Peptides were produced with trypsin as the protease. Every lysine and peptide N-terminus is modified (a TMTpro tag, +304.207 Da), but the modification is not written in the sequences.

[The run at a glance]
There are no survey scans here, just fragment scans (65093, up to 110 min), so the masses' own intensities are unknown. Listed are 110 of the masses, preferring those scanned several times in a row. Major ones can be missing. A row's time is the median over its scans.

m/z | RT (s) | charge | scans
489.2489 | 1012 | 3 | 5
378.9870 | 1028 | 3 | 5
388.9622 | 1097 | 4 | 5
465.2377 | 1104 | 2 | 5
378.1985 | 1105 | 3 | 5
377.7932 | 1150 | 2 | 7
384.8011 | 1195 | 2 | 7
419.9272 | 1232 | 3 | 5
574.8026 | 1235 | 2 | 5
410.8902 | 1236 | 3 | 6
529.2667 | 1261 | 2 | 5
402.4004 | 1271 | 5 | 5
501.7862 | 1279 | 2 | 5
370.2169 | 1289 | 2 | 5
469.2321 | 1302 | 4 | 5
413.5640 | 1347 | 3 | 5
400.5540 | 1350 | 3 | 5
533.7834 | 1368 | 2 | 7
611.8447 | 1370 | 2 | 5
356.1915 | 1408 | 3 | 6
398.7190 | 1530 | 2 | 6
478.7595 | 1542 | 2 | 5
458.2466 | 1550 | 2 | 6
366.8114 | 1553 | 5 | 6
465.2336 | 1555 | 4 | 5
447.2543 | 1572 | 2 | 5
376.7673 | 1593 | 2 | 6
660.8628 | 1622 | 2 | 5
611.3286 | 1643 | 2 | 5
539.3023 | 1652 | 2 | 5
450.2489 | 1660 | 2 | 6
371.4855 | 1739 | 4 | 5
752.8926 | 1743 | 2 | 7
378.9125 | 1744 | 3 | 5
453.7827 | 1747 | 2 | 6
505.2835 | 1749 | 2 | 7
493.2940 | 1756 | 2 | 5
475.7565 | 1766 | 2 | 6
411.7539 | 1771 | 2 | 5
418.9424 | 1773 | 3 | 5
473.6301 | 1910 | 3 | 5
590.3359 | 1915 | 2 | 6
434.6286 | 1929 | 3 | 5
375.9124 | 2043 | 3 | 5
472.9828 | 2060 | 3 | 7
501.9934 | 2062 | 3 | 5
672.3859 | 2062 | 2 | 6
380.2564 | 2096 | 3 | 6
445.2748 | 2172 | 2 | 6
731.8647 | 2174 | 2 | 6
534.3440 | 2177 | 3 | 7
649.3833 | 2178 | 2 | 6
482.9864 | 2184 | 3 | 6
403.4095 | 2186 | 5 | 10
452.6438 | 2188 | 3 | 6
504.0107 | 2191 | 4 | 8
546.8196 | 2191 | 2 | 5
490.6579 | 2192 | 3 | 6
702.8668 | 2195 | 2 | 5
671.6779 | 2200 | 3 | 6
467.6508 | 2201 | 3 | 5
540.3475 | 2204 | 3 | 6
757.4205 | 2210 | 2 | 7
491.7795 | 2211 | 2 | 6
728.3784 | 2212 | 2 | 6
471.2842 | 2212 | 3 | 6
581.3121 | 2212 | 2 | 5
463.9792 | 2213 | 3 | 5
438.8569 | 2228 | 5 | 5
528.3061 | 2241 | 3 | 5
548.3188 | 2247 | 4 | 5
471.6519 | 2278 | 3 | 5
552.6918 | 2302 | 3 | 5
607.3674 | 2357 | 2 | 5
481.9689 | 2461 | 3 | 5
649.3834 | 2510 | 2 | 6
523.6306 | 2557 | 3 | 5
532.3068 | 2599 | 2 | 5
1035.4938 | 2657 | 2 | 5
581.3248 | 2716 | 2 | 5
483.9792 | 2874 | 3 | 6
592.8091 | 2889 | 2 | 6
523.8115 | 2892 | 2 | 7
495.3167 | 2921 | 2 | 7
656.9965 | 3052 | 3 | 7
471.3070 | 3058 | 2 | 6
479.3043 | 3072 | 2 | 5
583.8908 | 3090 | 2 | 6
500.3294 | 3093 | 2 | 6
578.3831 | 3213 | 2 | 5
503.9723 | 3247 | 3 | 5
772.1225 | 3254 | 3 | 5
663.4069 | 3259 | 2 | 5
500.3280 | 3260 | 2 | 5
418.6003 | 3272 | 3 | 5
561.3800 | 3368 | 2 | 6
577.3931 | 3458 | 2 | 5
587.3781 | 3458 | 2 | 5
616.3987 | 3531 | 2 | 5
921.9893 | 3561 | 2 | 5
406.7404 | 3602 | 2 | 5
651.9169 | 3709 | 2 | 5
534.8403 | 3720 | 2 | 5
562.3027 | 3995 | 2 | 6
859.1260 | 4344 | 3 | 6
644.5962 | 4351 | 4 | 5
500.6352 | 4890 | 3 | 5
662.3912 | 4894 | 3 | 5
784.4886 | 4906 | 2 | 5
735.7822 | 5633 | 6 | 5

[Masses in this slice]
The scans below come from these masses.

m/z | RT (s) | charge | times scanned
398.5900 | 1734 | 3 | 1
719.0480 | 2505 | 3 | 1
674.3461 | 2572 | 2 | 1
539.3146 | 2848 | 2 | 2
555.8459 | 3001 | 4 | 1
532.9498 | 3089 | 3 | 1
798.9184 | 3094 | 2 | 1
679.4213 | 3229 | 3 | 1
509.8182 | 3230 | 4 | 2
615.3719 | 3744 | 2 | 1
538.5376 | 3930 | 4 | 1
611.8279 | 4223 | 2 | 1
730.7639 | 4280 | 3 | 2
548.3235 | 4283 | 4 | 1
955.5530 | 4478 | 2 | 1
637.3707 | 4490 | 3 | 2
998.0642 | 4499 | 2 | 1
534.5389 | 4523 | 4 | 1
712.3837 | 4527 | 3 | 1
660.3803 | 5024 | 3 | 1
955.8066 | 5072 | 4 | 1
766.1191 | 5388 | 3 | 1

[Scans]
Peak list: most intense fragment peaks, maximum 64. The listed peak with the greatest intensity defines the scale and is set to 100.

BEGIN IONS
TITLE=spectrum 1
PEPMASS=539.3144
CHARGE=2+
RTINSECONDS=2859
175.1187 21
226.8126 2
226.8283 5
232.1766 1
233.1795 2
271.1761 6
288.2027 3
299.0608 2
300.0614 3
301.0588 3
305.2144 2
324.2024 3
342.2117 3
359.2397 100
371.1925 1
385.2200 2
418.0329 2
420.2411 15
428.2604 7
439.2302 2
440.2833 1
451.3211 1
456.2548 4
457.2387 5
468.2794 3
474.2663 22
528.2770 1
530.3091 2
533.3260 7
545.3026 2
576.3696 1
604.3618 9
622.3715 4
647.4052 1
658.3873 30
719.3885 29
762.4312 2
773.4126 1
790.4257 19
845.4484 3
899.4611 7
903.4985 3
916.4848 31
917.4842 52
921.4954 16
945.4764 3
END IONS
Suggested sequence: DLAN(+0.98)AIR - firm
Peak annotations:
- 175.1187: y1
- 271.1761: y2-NH3
- 288.2027: y2
- 305.2144: intact tag
- 342.2117: y3-NH3
- 359.2397: y3
- 371.1925: int LAN(+0.98)A
- 420.2411: b1
- 456.2548: y4-H2O
- 457.2387: y4-NH3
- 474.2663: y4
- 528.2770: y5-NH3
- 530.3091: p-H2O²⁺
- 533.3260: b2
- 545.3026: y5
- 576.3696: a3
- 604.3618: b3
- 658.3873: y6
- 719.3885: b4
- 762.4312: a5
- 790.4257: b5

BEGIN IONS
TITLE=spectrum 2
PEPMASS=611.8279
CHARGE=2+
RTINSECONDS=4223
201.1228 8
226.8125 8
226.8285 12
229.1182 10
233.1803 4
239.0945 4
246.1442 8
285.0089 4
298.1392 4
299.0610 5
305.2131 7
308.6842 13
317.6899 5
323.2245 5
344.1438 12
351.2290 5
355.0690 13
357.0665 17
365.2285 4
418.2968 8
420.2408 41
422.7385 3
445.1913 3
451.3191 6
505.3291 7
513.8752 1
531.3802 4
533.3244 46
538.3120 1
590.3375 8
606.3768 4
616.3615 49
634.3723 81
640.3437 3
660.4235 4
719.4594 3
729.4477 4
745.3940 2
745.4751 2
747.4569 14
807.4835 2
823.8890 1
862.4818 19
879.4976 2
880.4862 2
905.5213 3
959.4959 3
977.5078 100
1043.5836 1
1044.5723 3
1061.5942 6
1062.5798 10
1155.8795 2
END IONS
Suggested sequence: DITLDDLN - firm
Peak annotations:
- 229.1182: y2-NH3
- 246.1442: y2
- 305.2131: intact tag
- 344.1438: y3-NH3
- 420.2408: b1
- 445.1913: int TLDD
- 505.3291: a2
- 533.3244: b2
- 606.3768: a3
- 616.3615: b3-H2O
- 634.3723: b3
- 719.4594: a4
- 729.4477: b4-H2O
- 747.4569: b4
- 862.4818: b5
- 959.4959: b6-H2O
- 977.5078: b6

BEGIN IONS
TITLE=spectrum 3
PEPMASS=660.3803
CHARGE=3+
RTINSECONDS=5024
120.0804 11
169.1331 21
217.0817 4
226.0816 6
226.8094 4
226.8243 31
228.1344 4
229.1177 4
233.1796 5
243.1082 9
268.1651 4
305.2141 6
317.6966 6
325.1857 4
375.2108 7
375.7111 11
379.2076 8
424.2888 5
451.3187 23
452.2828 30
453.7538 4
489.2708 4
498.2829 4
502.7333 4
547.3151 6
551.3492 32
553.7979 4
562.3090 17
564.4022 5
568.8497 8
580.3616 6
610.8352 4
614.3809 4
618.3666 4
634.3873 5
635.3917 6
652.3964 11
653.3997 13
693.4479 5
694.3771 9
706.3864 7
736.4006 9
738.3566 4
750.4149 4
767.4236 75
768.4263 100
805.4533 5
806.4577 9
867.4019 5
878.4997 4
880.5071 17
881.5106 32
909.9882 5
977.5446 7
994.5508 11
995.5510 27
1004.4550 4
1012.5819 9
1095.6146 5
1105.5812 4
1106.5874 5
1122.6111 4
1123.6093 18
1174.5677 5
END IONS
Suggested sequence: MATQIGAFYLQK - good
Peak annotations:
- 120.0804: imm(F)
- 305.2141: intact tag
- 451.3187: y1
- 736.4006: b4
- 977.5446: b7
- 1106.5874: b8-H2O

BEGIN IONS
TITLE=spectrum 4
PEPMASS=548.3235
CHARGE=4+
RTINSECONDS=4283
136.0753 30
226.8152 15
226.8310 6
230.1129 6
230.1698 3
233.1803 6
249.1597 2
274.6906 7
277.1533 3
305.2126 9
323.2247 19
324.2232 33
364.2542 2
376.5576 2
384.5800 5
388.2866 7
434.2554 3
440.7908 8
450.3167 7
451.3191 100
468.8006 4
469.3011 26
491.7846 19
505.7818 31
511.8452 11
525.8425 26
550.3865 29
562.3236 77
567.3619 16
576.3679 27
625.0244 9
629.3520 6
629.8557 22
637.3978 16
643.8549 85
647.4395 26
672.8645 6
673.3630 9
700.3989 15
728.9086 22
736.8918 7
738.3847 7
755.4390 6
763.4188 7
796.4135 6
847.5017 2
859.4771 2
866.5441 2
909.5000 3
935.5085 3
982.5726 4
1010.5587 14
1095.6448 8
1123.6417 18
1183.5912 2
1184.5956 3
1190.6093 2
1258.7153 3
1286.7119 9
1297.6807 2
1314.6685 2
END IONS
Suggested sequence: RLESGYLYLGSPVK - firm
Peak annotations:
- 136.0753: imm(Y)
- 249.1597: int YL-CO
- 277.1533: int YL
- 305.2126: intact tag
- 324.2232: y3²⁺
- 451.3191: y1
- 505.7818: b6²⁺
- 550.3865: y2
- 562.3236: b7²⁺
- 643.8549: b8²⁺
- 647.4395: y3
- 700.3989: b9²⁺
- 728.9086: b10²⁺
- 763.4188: b11-H2O²⁺
- 847.5017: b5
- 1010.5587: b6
- 1095.6448: p²⁺
- 1123.6417: b7
- 1258.7153: a8
- 1286.7119: b8

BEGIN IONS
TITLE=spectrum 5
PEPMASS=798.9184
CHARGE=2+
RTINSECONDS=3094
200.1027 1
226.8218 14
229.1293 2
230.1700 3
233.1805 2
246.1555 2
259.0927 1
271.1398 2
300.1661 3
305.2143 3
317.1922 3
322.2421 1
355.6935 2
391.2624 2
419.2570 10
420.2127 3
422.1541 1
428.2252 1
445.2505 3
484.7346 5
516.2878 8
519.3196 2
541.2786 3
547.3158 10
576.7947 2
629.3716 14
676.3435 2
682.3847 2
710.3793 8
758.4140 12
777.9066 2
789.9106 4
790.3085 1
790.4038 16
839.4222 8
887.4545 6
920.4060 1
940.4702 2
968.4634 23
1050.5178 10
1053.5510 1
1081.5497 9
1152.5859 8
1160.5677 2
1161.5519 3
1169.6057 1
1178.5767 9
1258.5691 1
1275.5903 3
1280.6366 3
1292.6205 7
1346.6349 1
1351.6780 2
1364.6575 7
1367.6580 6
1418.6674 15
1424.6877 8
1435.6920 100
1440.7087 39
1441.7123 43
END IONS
Suggested sequence: NQYEEIAQAAR - firm
Peak annotations:
- 229.1293: y2-NH3
- 246.1555: y2
- 271.1398: int AQA
- 300.1661: y3-NH3
- 305.2143: intact tag
- 317.1922: y3
- 391.2624: a1
- 419.2570: b1
- 422.1541: int YEE
- 428.2252: y4-NH3
- 445.2505: y4
- 516.2878: y5
- 519.3196: a2
- 547.3158: b2
- 629.3716: y6
- 682.3847: a3
- 710.3793: b3
- 758.4140: y7
- 789.9106: p-H2O²⁺
- 790.4038: p-NH3²⁺
- 839.4222: b4
- 887.4545: y8
- 940.4702: a5
- 968.4634: b5
- 1050.5178: y9
- 1053.5510: a6
- 1081.5497: b6
- 1152.5859: b7
- 1160.5677: y10-H2O
- 1161.5519: y10-NH3
- 1178.5767: y10
- 1280.6366: b8
- 1351.6780: b9

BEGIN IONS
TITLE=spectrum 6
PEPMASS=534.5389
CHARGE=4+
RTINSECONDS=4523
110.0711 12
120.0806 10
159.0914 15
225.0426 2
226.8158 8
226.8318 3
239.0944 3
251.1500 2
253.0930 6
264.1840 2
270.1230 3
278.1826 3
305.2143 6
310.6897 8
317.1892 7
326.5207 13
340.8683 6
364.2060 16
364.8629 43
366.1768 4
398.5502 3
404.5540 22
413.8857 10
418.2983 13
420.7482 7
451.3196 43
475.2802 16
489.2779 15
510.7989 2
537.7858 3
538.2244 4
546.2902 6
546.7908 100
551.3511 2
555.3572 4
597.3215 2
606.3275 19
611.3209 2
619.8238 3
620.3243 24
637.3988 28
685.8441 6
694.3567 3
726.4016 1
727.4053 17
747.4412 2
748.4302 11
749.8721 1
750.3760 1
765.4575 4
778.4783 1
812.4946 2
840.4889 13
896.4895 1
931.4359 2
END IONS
Suggested sequence: LHGDLHDFMQWK - firm
Peak annotations:
- 110.0711: imm(H)
- 120.0806: imm(F)
- 159.0914: imm(W)
- 251.1500: int LH
- 253.0930: int HD
- 278.1826: b2²⁺
- 305.2143: intact tag
- 310.6897: y2-NH3²⁺
- 326.5207: b6³⁺
- 364.2060: b4²⁺
- 364.8629: b7³⁺
- 366.1768: int DLH
- 413.8857: b8³⁺
- 418.2983: b1
- 420.7482: b5²⁺
- 451.3196: y1
- 489.2779: b6²⁺
- 537.7858: b7-H2O²⁺
- 546.7908: b7²⁺
- 555.3572: b2
- 611.3209: b8-H2O²⁺
- 620.3243: b8²⁺
- 637.3988: y2
- 685.8441: b9²⁺
- 727.4053: b4
- 747.4412: y3-H2O
- 748.4302: y3-NH3
- 749.8721: b10²⁺
- 750.3760: b10²⁺ isotope
- 765.4575: y3
- 812.4946: a5
- 840.4889: b5
- 896.4895: y4

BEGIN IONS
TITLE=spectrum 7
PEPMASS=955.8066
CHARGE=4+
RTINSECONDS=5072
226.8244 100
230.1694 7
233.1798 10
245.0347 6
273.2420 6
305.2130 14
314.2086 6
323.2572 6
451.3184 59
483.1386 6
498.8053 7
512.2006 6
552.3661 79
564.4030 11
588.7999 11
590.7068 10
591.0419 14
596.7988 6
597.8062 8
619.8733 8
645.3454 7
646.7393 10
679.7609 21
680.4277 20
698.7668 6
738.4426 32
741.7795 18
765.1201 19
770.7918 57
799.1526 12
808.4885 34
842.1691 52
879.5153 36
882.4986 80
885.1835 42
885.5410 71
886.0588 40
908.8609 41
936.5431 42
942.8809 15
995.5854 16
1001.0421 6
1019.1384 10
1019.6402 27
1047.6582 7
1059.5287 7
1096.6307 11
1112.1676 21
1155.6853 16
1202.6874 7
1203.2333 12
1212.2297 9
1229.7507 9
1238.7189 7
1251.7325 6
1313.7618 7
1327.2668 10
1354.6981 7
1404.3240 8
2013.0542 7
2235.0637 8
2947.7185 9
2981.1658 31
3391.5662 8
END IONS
Suggested sequence: MKQEIKVPAVGESITEATIGSWTK - firm
Peak annotations:
- 305.2130: intact tag
- 451.3184: y1
- 498.8053: b3²⁺
- 552.3661: y2
- 590.7068: b7³⁺
- 591.0419: b7³⁺ isotope
- 619.8733: b5²⁺
- 646.7393: b9³⁺
- 679.7609: b10³⁺
- 698.7668: b11³⁺
- 738.4426: y3
- 741.7795: b12³⁺
- 770.7918: b13³⁺
- 808.4885: b14³⁺
- 842.1691: b15³⁺
- 882.4986: y5
- 885.1835: b16³⁺
- 908.8609: b17³⁺
- 995.5854: y6
- 1019.1384: b10²⁺
- 1096.6307: y7
- 1112.1676: b12²⁺
- 1155.6853: b13²⁺
- 1212.2297: b14²⁺
- 1327.2668: b16²⁺

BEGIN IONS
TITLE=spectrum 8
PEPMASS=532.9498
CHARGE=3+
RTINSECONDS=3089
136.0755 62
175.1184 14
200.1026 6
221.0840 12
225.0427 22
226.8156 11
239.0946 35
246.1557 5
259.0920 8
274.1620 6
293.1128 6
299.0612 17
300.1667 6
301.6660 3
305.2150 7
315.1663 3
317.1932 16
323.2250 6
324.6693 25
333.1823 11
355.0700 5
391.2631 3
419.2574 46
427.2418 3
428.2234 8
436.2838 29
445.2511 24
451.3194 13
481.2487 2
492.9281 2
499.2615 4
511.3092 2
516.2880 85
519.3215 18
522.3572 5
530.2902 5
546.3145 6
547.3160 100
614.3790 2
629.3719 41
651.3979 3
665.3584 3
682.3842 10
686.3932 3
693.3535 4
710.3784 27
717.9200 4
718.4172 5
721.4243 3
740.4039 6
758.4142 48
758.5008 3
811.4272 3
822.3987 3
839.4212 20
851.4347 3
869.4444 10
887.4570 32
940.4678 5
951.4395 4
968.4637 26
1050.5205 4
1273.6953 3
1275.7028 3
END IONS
The same neutral mass as scan 5, at another charge and at about the same time. The peaks in common include scan 5's y2, y3, y4, y5, y6, y7, y8 and y9.
Suggested sequence: NQYEEIAQAAR - firm
Peak annotations:
- 136.0755: imm(Y)
- 175.1184: y1
- 200.1026: int AQ
- 246.1557: y2
- 259.0920: int EE
- 293.1128: int YE
- 300.1667: y3-NH3
- 305.2150: intact tag
- 317.1932: y3
- 391.2631: a1
- 419.2574: b1
- 427.2418: y4-H2O
- 428.2234: y4-NH3
- 445.2511: y4
- 499.2615: y5-NH3
- 516.2880: y5
- 519.3215: a2
- 530.2902: b2-NH3
- 547.3160: b2
- 629.3719: y6
- 682.3842: a3
- 693.3535: b3-NH3
- 710.3784: b3
- 740.4039: y7-H2O
- 758.4142: y7
- 811.4272: a4
- 822.3987: b4-NH3
- 839.4212: b4
- 869.4444: y8-H2O
- 887.4570: y8
- 940.4678: a5
- 951.4395: b5-NH3
- 968.4637: b5
- 1050.5205: y9

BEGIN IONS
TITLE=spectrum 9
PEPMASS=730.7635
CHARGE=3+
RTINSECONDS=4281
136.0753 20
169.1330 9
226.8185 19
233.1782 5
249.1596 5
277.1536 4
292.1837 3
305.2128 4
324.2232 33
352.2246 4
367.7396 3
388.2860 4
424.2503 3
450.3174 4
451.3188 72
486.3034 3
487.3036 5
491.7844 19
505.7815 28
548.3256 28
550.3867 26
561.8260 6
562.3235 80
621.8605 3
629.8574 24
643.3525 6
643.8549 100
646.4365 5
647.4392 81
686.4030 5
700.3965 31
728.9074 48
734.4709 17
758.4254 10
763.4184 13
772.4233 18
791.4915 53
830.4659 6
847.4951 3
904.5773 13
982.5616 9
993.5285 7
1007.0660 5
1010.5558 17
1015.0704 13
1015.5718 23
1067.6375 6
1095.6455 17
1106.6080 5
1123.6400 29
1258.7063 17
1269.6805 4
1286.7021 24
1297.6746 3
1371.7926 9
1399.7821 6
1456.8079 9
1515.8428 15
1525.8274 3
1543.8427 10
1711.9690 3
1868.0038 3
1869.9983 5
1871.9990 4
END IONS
Same neutral mass as scan 4, in a different charge state and at about the same time. Recurring here: scan 4's b8, b8²⁺, b9²⁺, b10²⁺, y1, y2, y3 and y3²⁺.
Suggested sequence: RLESGYLYLGSPVK - firm
Peak annotations:
- 136.0753: imm(Y)
- 249.1596: int YL-CO
- 277.1536: int YL
- 305.2128: intact tag
- 324.2232: y3²⁺
- 352.2246: b3²⁺
- 367.7396: y4²⁺
- 424.2503: b5²⁺
- 451.3188: y1
- 505.7815: b6²⁺
- 550.3867: y2
- 562.3235: b7²⁺
- 643.8549: b8²⁺
- 647.4392: y3
- 700.3965: b9²⁺
- 728.9074: b10²⁺
- 734.4709: y4
- 763.4184: b11-H2O²⁺
- 772.4233: b11²⁺
- 791.4915: y5
- 830.4659: b5-NH3
- 847.4951: b5
- 904.5773: y6
- 982.5616: a6
- 993.5285: b6-NH3
- 1010.5558: b6
- 1067.6375: y7
- 1095.6455: p²⁺
- 1106.6080: b7-NH3
- 1123.6400: b7
- 1258.7063: a8
- 1269.6805: b8-NH3
- 1286.7021: b8
- 1371.7926: a9
- 1399.7821: b9
- 1456.8079: b10
- 1515.8428: a11
- 1525.8274: b11-H2O
- 1543.8427: b11
- 1711.9690: y13-H2O

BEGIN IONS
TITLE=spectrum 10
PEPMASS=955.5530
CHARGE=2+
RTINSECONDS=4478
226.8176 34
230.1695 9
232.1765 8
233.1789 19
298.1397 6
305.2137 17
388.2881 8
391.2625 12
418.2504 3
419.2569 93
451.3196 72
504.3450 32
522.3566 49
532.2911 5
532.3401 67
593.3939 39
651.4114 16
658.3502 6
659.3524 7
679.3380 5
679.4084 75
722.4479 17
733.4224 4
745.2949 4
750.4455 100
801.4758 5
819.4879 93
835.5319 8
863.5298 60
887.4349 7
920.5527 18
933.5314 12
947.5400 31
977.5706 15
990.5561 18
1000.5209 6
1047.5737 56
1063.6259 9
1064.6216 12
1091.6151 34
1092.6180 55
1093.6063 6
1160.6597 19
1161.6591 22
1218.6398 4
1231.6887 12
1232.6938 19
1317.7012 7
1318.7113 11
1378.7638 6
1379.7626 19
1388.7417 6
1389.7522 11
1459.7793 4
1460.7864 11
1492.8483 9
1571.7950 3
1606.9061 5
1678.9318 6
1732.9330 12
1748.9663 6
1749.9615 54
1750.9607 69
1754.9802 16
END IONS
Suggested sequence: NIFAIGGNPEAAK - firm
Peak annotations:
- 298.1397: int PEA
- 305.2137: intact tag
- 391.2625: a1
- 419.2569: b1
- 451.3196: y1
- 504.3450: a2
- 522.3566: y2
- 532.3401: b2
- 593.3939: y3
- 651.4114: a3
- 679.4084: b3
- 722.4479: a4
- 733.4224: b4-NH3
- 750.4455: b4
- 801.4758: y5-H2O
- 819.4879: y5
- 835.5319: a5
- 863.5298: b5
- 920.5527: b6
- 933.5314: y6
- 977.5706: b7
- 990.5561: y7
- 1047.5737: y8
- 1063.6259: a8
- 1064.6216: a8 isotope
- 1091.6151: b8
- 1160.6597: y9
- 1161.6591: y9 isotope
- 1231.6887: y10
- 1317.7012: b10
- 1318.7113: b10 isotope
- 1378.7638: y11
- 1388.7417: b11
- 1459.7793: b12

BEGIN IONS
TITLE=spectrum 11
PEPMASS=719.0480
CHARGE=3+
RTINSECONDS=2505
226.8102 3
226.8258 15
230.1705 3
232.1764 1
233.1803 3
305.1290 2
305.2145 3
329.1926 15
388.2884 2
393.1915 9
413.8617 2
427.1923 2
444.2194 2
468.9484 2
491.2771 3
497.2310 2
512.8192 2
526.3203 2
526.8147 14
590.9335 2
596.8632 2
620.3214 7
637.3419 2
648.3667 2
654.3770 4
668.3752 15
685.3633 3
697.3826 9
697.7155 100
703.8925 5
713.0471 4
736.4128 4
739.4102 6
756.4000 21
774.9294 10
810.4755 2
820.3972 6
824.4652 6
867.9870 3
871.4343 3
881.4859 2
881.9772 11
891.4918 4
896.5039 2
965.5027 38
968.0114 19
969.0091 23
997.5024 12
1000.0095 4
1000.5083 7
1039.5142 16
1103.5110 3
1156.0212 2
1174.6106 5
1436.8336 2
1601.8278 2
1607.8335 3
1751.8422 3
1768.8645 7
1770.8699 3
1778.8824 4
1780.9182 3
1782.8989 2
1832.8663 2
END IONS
Suggested sequence: GEEKPADAAAVDAM(+15.99)R - firm
Peak annotations:
- 305.1290: y2-NH3
- 305.2145: intact tag
- 329.1926: y3-CH4SO
- 393.1915: y3
- 444.2194: y4-CH4SO
- 491.2771: b2
- 526.8147: b4²⁺
- 620.3214: b3
- 668.3752: b7²⁺
- 685.3633: y7-CH4SO
- 697.7155: p-CH4SO³⁺
- 703.8925: b8²⁺
- 713.0471: p-H2O³⁺
- 739.4102: b9²⁺
- 756.4000: y8-CH4SO
- 774.9294: b10²⁺
- 820.3972: y8
- 824.4652: b11²⁺
- 881.9772: b12²⁺
- 1039.5142: y11-CH4SO
- 1103.5110: y11

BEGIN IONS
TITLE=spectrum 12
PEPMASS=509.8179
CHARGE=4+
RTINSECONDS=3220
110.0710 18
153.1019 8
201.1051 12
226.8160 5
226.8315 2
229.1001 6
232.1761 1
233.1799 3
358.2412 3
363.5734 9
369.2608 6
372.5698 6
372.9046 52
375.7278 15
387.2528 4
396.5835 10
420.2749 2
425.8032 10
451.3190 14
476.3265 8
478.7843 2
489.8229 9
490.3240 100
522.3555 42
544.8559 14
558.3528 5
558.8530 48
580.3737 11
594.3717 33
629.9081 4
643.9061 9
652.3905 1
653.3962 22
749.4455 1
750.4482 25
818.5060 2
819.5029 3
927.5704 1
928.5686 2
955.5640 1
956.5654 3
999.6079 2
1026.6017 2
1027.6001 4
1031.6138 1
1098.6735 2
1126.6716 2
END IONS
Suggested sequence: KLEHAVPMAK - firm
Peak annotations:
- 110.0710: imm(H)
- 201.1051: int PM-CO
- 229.1001: int PM
- 369.2608: b1²⁺
- 372.9046: b4³⁺
- 375.7278: y4²⁺
- 396.5835: b5³⁺
- 425.8032: b2²⁺
- 451.3190: y1
- 490.3240: b3²⁺
- 522.3555: y2
- 558.8530: b4²⁺
- 594.3717: b5²⁺
- 643.9061: b6²⁺
- 653.3962: y3
- 749.4455: b8-NH3²⁺
- 750.4482: y4

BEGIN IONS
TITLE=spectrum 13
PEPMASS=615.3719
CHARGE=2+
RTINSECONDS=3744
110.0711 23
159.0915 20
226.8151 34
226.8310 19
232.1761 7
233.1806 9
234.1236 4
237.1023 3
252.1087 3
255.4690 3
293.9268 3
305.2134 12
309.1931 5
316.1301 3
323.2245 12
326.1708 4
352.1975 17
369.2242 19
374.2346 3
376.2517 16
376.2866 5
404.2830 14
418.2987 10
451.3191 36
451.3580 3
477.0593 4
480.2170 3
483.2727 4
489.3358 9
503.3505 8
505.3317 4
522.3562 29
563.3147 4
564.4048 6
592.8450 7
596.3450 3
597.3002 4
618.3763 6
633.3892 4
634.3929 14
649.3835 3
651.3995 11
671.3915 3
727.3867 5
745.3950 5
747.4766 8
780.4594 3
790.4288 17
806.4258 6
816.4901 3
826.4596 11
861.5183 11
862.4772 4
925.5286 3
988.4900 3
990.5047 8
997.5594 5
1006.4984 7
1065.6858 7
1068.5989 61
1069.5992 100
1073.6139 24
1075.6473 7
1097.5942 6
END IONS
Suggested sequence: VVMLNPPR - firm
Peak annotations:
- 305.2134: intact tag
- 352.1975: y3-NH3
- 369.2242: y3
- 376.2866: a1
- 404.2830: b1
- 503.3505: b2
- 596.3450: y5
- 634.3929: b3
- 727.3867: y6
- 747.4766: b4
- 826.4596: y7
- 861.5183: b5

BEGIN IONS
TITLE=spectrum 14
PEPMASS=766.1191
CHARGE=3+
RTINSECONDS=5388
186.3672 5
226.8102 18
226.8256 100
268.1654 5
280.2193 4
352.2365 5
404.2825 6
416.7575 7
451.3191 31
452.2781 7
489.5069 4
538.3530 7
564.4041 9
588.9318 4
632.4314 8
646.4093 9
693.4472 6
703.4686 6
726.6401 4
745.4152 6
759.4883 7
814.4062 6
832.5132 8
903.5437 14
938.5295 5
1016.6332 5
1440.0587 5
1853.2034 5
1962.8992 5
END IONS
Suggested sequence: ITLAEALTLQNMEIK - firm
Peak annotations:
- 451.3191: y1
- 564.4041: y2
- 632.4314: b3
- 693.4472: y3
- 703.4686: b4
- 832.5132: b5
- 903.5437: b6
- 938.5295: y5
- 1016.6332: b7

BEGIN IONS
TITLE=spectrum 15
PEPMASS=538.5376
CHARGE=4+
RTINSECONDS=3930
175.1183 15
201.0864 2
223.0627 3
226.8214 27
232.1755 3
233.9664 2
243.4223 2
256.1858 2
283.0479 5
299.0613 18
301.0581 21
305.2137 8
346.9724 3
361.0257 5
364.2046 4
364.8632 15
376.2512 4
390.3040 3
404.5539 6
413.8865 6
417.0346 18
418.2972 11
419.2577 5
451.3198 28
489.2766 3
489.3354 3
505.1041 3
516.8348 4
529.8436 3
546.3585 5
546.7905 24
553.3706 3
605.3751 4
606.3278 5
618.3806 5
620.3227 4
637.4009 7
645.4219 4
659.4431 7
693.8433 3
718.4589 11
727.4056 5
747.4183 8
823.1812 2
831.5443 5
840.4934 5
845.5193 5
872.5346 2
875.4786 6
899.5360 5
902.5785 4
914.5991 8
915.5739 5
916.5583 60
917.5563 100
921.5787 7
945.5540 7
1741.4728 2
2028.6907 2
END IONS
Relative to scan 6, the neutral mass is about 15.99 Da heavier. The peaks in common include that scan's b5, b6²⁺, b7²⁺, b7³⁺, b8²⁺, b8³⁺, y1 and y2. Shifted by that mass, divided by the ion's charge: scan 6's b9²⁺ to 693.8433.
Suggested sequence: LHGDLHDFM(+15.99)QWK - firm
Peak annotations:
- 305.2137: intact tag
- 364.2046: b4²⁺
- 364.8632: b7³⁺
- 390.3040: a1
- 413.8865: b8³⁺
- 418.2972: b1
- 451.3198: y1
- 489.2766: b6²⁺
- 546.7905: b7²⁺
- 620.3227: b8²⁺
- 637.4009: y2
- 693.8433: b9²⁺
- 727.4056: b4
- 840.4934: b5

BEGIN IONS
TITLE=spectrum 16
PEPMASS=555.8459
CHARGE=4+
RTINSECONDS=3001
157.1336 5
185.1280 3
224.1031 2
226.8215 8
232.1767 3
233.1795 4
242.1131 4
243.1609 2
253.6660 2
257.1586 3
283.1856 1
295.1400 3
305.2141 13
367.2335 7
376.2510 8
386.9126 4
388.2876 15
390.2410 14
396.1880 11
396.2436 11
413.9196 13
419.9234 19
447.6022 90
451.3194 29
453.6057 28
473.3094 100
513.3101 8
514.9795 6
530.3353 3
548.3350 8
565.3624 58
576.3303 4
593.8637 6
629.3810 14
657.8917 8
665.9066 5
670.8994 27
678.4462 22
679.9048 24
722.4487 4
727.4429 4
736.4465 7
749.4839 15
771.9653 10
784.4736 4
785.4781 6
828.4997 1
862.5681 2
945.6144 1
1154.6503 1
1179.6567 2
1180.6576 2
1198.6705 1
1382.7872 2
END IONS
Suggested sequence: AHKPGSATIALNK - firm
Peak annotations:
- 157.1336: int IA-CO
- 185.1280: int IA
- 224.1031: int PGS-H2O
- 242.1131: int PGS
- 257.1586: b2²⁺
- 283.1856: y2²⁺
- 305.2141: intact tag
- 367.2335: b5³⁺
- 376.2510: b1
- 396.2436: b6³⁺
- 419.9234: b7³⁺
- 451.3194: y1
- 453.6057: b8³⁺
- 473.3094: b3²⁺
- 513.3101: b2
- 514.9795: b10³⁺
- 548.3350: y2-NH3
- 565.3624: y2
- 593.8637: b6²⁺
- 629.3810: b7²⁺
- 670.8994: b8-H2O²⁺
- 678.4462: y3
- 679.9048: b8²⁺
- 727.4429: b9-H2O²⁺
- 736.4465: b9²⁺
- 749.4839: y4
- 771.9653: b10²⁺
- 828.4997: b11²⁺
- 862.5681: y5
- 945.6144: b3

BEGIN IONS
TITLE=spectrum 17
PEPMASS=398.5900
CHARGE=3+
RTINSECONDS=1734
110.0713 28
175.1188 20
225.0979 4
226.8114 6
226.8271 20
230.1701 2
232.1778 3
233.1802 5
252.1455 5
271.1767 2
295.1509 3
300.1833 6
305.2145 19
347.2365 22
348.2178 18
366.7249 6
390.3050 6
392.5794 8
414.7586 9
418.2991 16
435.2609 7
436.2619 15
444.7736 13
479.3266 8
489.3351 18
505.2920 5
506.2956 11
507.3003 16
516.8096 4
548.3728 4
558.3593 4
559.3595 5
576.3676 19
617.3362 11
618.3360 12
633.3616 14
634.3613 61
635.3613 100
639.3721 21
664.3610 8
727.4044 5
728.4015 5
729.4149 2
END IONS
Suggested sequence: unknown

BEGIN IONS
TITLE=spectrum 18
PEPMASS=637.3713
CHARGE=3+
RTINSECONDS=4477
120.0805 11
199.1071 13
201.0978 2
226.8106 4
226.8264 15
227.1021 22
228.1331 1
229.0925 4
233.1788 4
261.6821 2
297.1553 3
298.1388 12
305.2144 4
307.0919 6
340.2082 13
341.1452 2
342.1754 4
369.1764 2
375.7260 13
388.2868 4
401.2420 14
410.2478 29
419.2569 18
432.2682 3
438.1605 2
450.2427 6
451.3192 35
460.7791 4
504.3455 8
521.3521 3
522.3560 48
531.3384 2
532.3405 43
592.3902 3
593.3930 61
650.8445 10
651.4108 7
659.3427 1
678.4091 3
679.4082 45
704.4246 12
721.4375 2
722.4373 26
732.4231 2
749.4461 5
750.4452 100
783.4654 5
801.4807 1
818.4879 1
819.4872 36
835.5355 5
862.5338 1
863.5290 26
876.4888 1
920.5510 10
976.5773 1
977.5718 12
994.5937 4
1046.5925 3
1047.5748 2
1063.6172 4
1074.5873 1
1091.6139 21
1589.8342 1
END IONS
Same neutral mass as scan 10, in a different charge state and at about the same time. Shared peaks include that scan's b6, b7, b8, y1, y2, y3, y5 and y8.
Suggested sequence: NIFAIGGNPEAAK - firm
Peak annotations:
- 120.0805: imm(F)
- 199.1071: int PE-CO
- 227.1021: int PE
- 228.1331: int IGG
- 229.0925: int GGN
- 261.6821: y2²⁺
- 298.1388: int PEA
- 305.2144: intact tag
- 341.1452: int NPE
- 342.1754: int IGGN
- 369.1764: int PEAA
- 401.2420: y5-H2O²⁺
- 410.2478: y5²⁺
- 419.2569: b1
- 451.3192: y1
- 504.3455: a2
- 522.3560: y2
- 532.3405: b2
- 593.3930: y3
- 651.4108: a3
- 679.4082: b3
- 704.4246: y4-H2O
- 722.4373: y4
- 750.4452: b4
- 801.4807: y5-H2O
- 819.4872: y5
- 835.5355: a5
- 863.5290: b5
- 920.5510: b6
- 977.5718: b7
- 1047.5748: y8
- 1063.6172: a8
- 1074.5873: b8-NH3
- 1091.6139: b8

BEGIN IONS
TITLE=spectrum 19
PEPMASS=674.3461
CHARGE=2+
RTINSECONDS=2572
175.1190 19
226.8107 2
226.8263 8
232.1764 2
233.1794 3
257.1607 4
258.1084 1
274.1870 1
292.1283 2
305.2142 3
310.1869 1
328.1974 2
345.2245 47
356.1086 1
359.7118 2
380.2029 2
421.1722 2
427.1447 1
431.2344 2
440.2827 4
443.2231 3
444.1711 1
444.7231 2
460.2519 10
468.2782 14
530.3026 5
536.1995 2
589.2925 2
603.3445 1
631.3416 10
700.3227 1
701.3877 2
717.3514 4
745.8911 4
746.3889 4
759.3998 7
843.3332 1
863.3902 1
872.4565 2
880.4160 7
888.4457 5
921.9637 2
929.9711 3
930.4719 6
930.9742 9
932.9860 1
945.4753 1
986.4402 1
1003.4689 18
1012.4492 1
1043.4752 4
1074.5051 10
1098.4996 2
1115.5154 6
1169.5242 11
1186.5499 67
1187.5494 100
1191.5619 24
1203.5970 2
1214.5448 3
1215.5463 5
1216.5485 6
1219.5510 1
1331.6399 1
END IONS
Suggested sequence: YYQEDAVR - firm
Peak annotations:
- 175.1190: y1
- 257.1607: y2-NH3
- 274.1870: y2
- 305.2142: intact tag
- 328.1974: y3-NH3
- 345.2245: y3
- 421.1722: int YQE
- 440.2827: a1
- 443.2231: y4-NH3
- 444.1711: int QEDA
- 460.2519: y4
- 468.2782: b1
- 536.1995: int YQED
- 589.2925: y5
- 603.3445: a2
- 631.3416: b2
- 700.3227: y6-NH3
- 717.3514: y6
- 759.3998: b3
- 863.3902: y7-NH3
- 880.4160: y7
- 888.4457: b4
- 986.4402: b5-NH3
- 1003.4689: b5
- 1074.5051: b6

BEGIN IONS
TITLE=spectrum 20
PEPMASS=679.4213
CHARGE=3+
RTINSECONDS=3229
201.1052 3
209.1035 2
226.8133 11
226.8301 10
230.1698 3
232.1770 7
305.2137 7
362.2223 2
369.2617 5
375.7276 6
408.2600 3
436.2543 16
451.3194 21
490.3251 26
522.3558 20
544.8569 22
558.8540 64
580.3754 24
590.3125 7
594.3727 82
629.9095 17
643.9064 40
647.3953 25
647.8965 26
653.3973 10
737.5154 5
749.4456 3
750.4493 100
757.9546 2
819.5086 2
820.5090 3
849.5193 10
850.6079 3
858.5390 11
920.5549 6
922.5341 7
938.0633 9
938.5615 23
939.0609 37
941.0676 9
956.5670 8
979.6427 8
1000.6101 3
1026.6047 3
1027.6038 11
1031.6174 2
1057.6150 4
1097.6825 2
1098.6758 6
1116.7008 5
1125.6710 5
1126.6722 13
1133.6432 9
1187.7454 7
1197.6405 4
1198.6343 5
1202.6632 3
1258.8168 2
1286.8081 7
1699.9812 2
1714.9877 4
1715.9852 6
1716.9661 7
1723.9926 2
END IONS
The same neutral mass as scan 12, in a different charge state and at about the same time. Shared peaks include that scan's b4²⁺, b5²⁺, b6²⁺, y1, y2, y3, y4 and y4²⁺.
Suggested sequence: KLEHAVPMAK - firm
Peak annotations:
- 209.1035: int HA
- 305.2137: intact tag
- 369.2617: b1²⁺
- 375.7276: y4²⁺
- 451.3194: y1
- 490.3251: b3²⁺
- 522.3558: y2
- 558.8540: b4²⁺
- 594.3727: b5²⁺
- 643.9064: b6²⁺
- 653.3973: y3
- 737.5154: b1
- 749.4456: b8-NH3²⁺
- 750.4493: y4
- 757.9546: b8²⁺
- 849.5193: y5
- 850.6079: b2
- 920.5549: y6
- 979.6427: b3
- 1057.6150: y7
- 1116.7008: b4
- 1187.7454: b5
- 1258.8168: a6
- 1286.8081: b6

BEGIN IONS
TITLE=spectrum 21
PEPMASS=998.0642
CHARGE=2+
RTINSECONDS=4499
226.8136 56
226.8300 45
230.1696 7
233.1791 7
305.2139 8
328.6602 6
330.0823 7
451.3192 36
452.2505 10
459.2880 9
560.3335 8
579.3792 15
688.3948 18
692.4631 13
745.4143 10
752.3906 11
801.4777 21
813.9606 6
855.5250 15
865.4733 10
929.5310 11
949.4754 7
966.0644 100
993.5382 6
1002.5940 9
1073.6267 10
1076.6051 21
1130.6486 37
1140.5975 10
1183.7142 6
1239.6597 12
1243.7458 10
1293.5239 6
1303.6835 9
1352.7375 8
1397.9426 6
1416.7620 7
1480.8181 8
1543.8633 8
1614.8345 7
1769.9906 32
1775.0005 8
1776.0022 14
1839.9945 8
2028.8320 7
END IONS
Compared with scan 3, the neutral mass is about 15.99 Da heavier. The peaks in common include that scan's y1. Moved by the same mass: that scan's b4 to 752.3906, b7 to 993.5382.
Suggested sequence: M(+15.99)ATQIGAFYLQK - firm
Peak annotations:
- 305.2139: intact tag
- 451.3192: y1
- 452.2505: b1
- 459.2880: b2-CH4SO
- 560.3335: b3-CH4SO
- 579.3792: y2
- 688.3948: b4-CH4SO
- 692.4631: y3
- 752.3906: b4
- 801.4777: b5-CH4SO
- 855.5250: y4
- 865.4733: b5
- 929.5310: b7-CH4SO
- 966.0644: p-CH4SO²⁺
- 993.5382: b7
- 1002.5940: y5
- 1073.6267: y6
- 1076.6051: b8-CH4SO
- 1130.6486: y7
- 1140.5975: b8
- 1243.7458: y8
- 1303.6835: b9
- 1416.7620: b10
- 1480.8181: b11-CH4SO
- 1543.8633: y11

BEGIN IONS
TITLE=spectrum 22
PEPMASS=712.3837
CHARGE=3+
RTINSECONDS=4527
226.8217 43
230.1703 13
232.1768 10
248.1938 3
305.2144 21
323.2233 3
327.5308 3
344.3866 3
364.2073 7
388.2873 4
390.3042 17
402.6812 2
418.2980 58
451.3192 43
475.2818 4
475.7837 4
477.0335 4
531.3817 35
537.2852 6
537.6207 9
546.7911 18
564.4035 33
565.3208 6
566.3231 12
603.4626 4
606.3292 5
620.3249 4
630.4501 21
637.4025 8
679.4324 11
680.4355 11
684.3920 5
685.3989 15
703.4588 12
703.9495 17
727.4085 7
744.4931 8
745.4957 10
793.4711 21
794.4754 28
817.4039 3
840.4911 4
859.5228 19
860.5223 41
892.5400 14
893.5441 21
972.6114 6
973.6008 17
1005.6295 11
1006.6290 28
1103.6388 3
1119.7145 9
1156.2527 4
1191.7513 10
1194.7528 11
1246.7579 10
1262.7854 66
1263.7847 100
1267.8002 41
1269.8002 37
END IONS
Same neutral mass as scan 6, in a different charge state and at about the same time. Recurring here: that scan's b1, b4, b4²⁺, b5, b7²⁺, b8²⁺, y1 and y2.
Suggested sequence: LHGDLHDFMQWK - firm
Peak annotations:
- 305.2144: intact tag
- 364.2073: b4²⁺
- 390.3042: a1
- 418.2980: b1
- 451.3192: y1
- 546.7911: b7²⁺
- 620.3249: b8²⁺
- 637.4025: y2
- 727.4085: b4
- 840.4911: b5

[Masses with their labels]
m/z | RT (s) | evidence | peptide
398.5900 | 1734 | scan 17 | unassigned
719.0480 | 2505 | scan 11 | GEEKPADAAAVDAM(+15.99)R
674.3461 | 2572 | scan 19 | YYQEDAVR
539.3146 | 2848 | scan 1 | DLAN(+0.98)AIR
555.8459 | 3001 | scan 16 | AHKPGSATIALNK
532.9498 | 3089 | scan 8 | NQYEEIAQAAR
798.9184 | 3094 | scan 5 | NQYEEIAQAAR
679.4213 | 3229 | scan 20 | KLEHAVPMAK
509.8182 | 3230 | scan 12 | KLEHAVPMAK
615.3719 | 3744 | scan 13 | VVMLNPPR
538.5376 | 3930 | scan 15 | LHGDLHDFM(+15.99)QWK
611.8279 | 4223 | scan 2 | DITLDDLN
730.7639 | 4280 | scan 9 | RLESGYLYLGSPVK
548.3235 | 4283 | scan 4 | RLESGYLYLGSPVK
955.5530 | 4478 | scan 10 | NIFAIGGNPEAAK
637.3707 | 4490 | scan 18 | NIFAIGGNPEAAK
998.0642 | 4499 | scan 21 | M(+15.99)ATQIGAFYLQK
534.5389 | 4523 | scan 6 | LHGDLHDFMQWK
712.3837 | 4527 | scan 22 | LHGDLHDFMQWK
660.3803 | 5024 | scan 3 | MATQIGAFYLQK
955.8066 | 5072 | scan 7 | MKQEIKVPAVGESITEATIGSWTK
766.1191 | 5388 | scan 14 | ITLAEALTLQNMEIK